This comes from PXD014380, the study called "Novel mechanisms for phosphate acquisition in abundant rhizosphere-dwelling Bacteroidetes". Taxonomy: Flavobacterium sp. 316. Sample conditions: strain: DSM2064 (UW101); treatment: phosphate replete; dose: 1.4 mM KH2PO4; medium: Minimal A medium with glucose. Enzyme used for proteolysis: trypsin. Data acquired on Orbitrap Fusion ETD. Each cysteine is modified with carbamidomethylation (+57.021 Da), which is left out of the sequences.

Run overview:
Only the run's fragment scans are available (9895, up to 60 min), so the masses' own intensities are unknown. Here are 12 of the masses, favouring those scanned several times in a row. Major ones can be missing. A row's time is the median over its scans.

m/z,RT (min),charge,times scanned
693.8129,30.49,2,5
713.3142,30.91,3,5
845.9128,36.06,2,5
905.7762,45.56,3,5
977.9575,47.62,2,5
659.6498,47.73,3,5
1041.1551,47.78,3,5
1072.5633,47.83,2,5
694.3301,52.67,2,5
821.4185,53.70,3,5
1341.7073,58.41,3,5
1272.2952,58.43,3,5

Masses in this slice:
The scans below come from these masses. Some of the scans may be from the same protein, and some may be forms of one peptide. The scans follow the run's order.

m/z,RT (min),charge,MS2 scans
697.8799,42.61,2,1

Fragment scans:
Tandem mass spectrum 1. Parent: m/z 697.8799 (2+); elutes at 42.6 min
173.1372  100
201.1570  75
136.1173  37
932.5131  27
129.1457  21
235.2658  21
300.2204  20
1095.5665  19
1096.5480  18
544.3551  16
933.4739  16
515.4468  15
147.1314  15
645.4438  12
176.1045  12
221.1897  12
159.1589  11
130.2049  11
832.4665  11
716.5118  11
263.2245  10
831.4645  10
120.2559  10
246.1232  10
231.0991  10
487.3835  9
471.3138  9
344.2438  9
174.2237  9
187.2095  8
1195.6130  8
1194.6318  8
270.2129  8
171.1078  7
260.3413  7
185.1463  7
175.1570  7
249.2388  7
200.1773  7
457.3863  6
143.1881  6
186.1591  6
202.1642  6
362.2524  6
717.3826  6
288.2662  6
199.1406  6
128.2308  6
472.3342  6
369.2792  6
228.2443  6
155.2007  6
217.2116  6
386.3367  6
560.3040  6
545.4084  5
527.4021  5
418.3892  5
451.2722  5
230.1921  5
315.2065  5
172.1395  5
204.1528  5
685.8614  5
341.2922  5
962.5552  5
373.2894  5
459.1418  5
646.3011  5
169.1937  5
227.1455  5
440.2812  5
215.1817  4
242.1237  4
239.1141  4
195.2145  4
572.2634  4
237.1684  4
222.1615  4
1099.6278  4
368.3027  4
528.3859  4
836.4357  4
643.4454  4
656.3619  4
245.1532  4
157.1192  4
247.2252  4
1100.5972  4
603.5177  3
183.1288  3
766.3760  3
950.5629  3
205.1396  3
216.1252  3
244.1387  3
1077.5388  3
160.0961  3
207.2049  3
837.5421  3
First choice: unknown

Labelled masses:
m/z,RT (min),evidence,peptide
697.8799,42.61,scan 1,unknown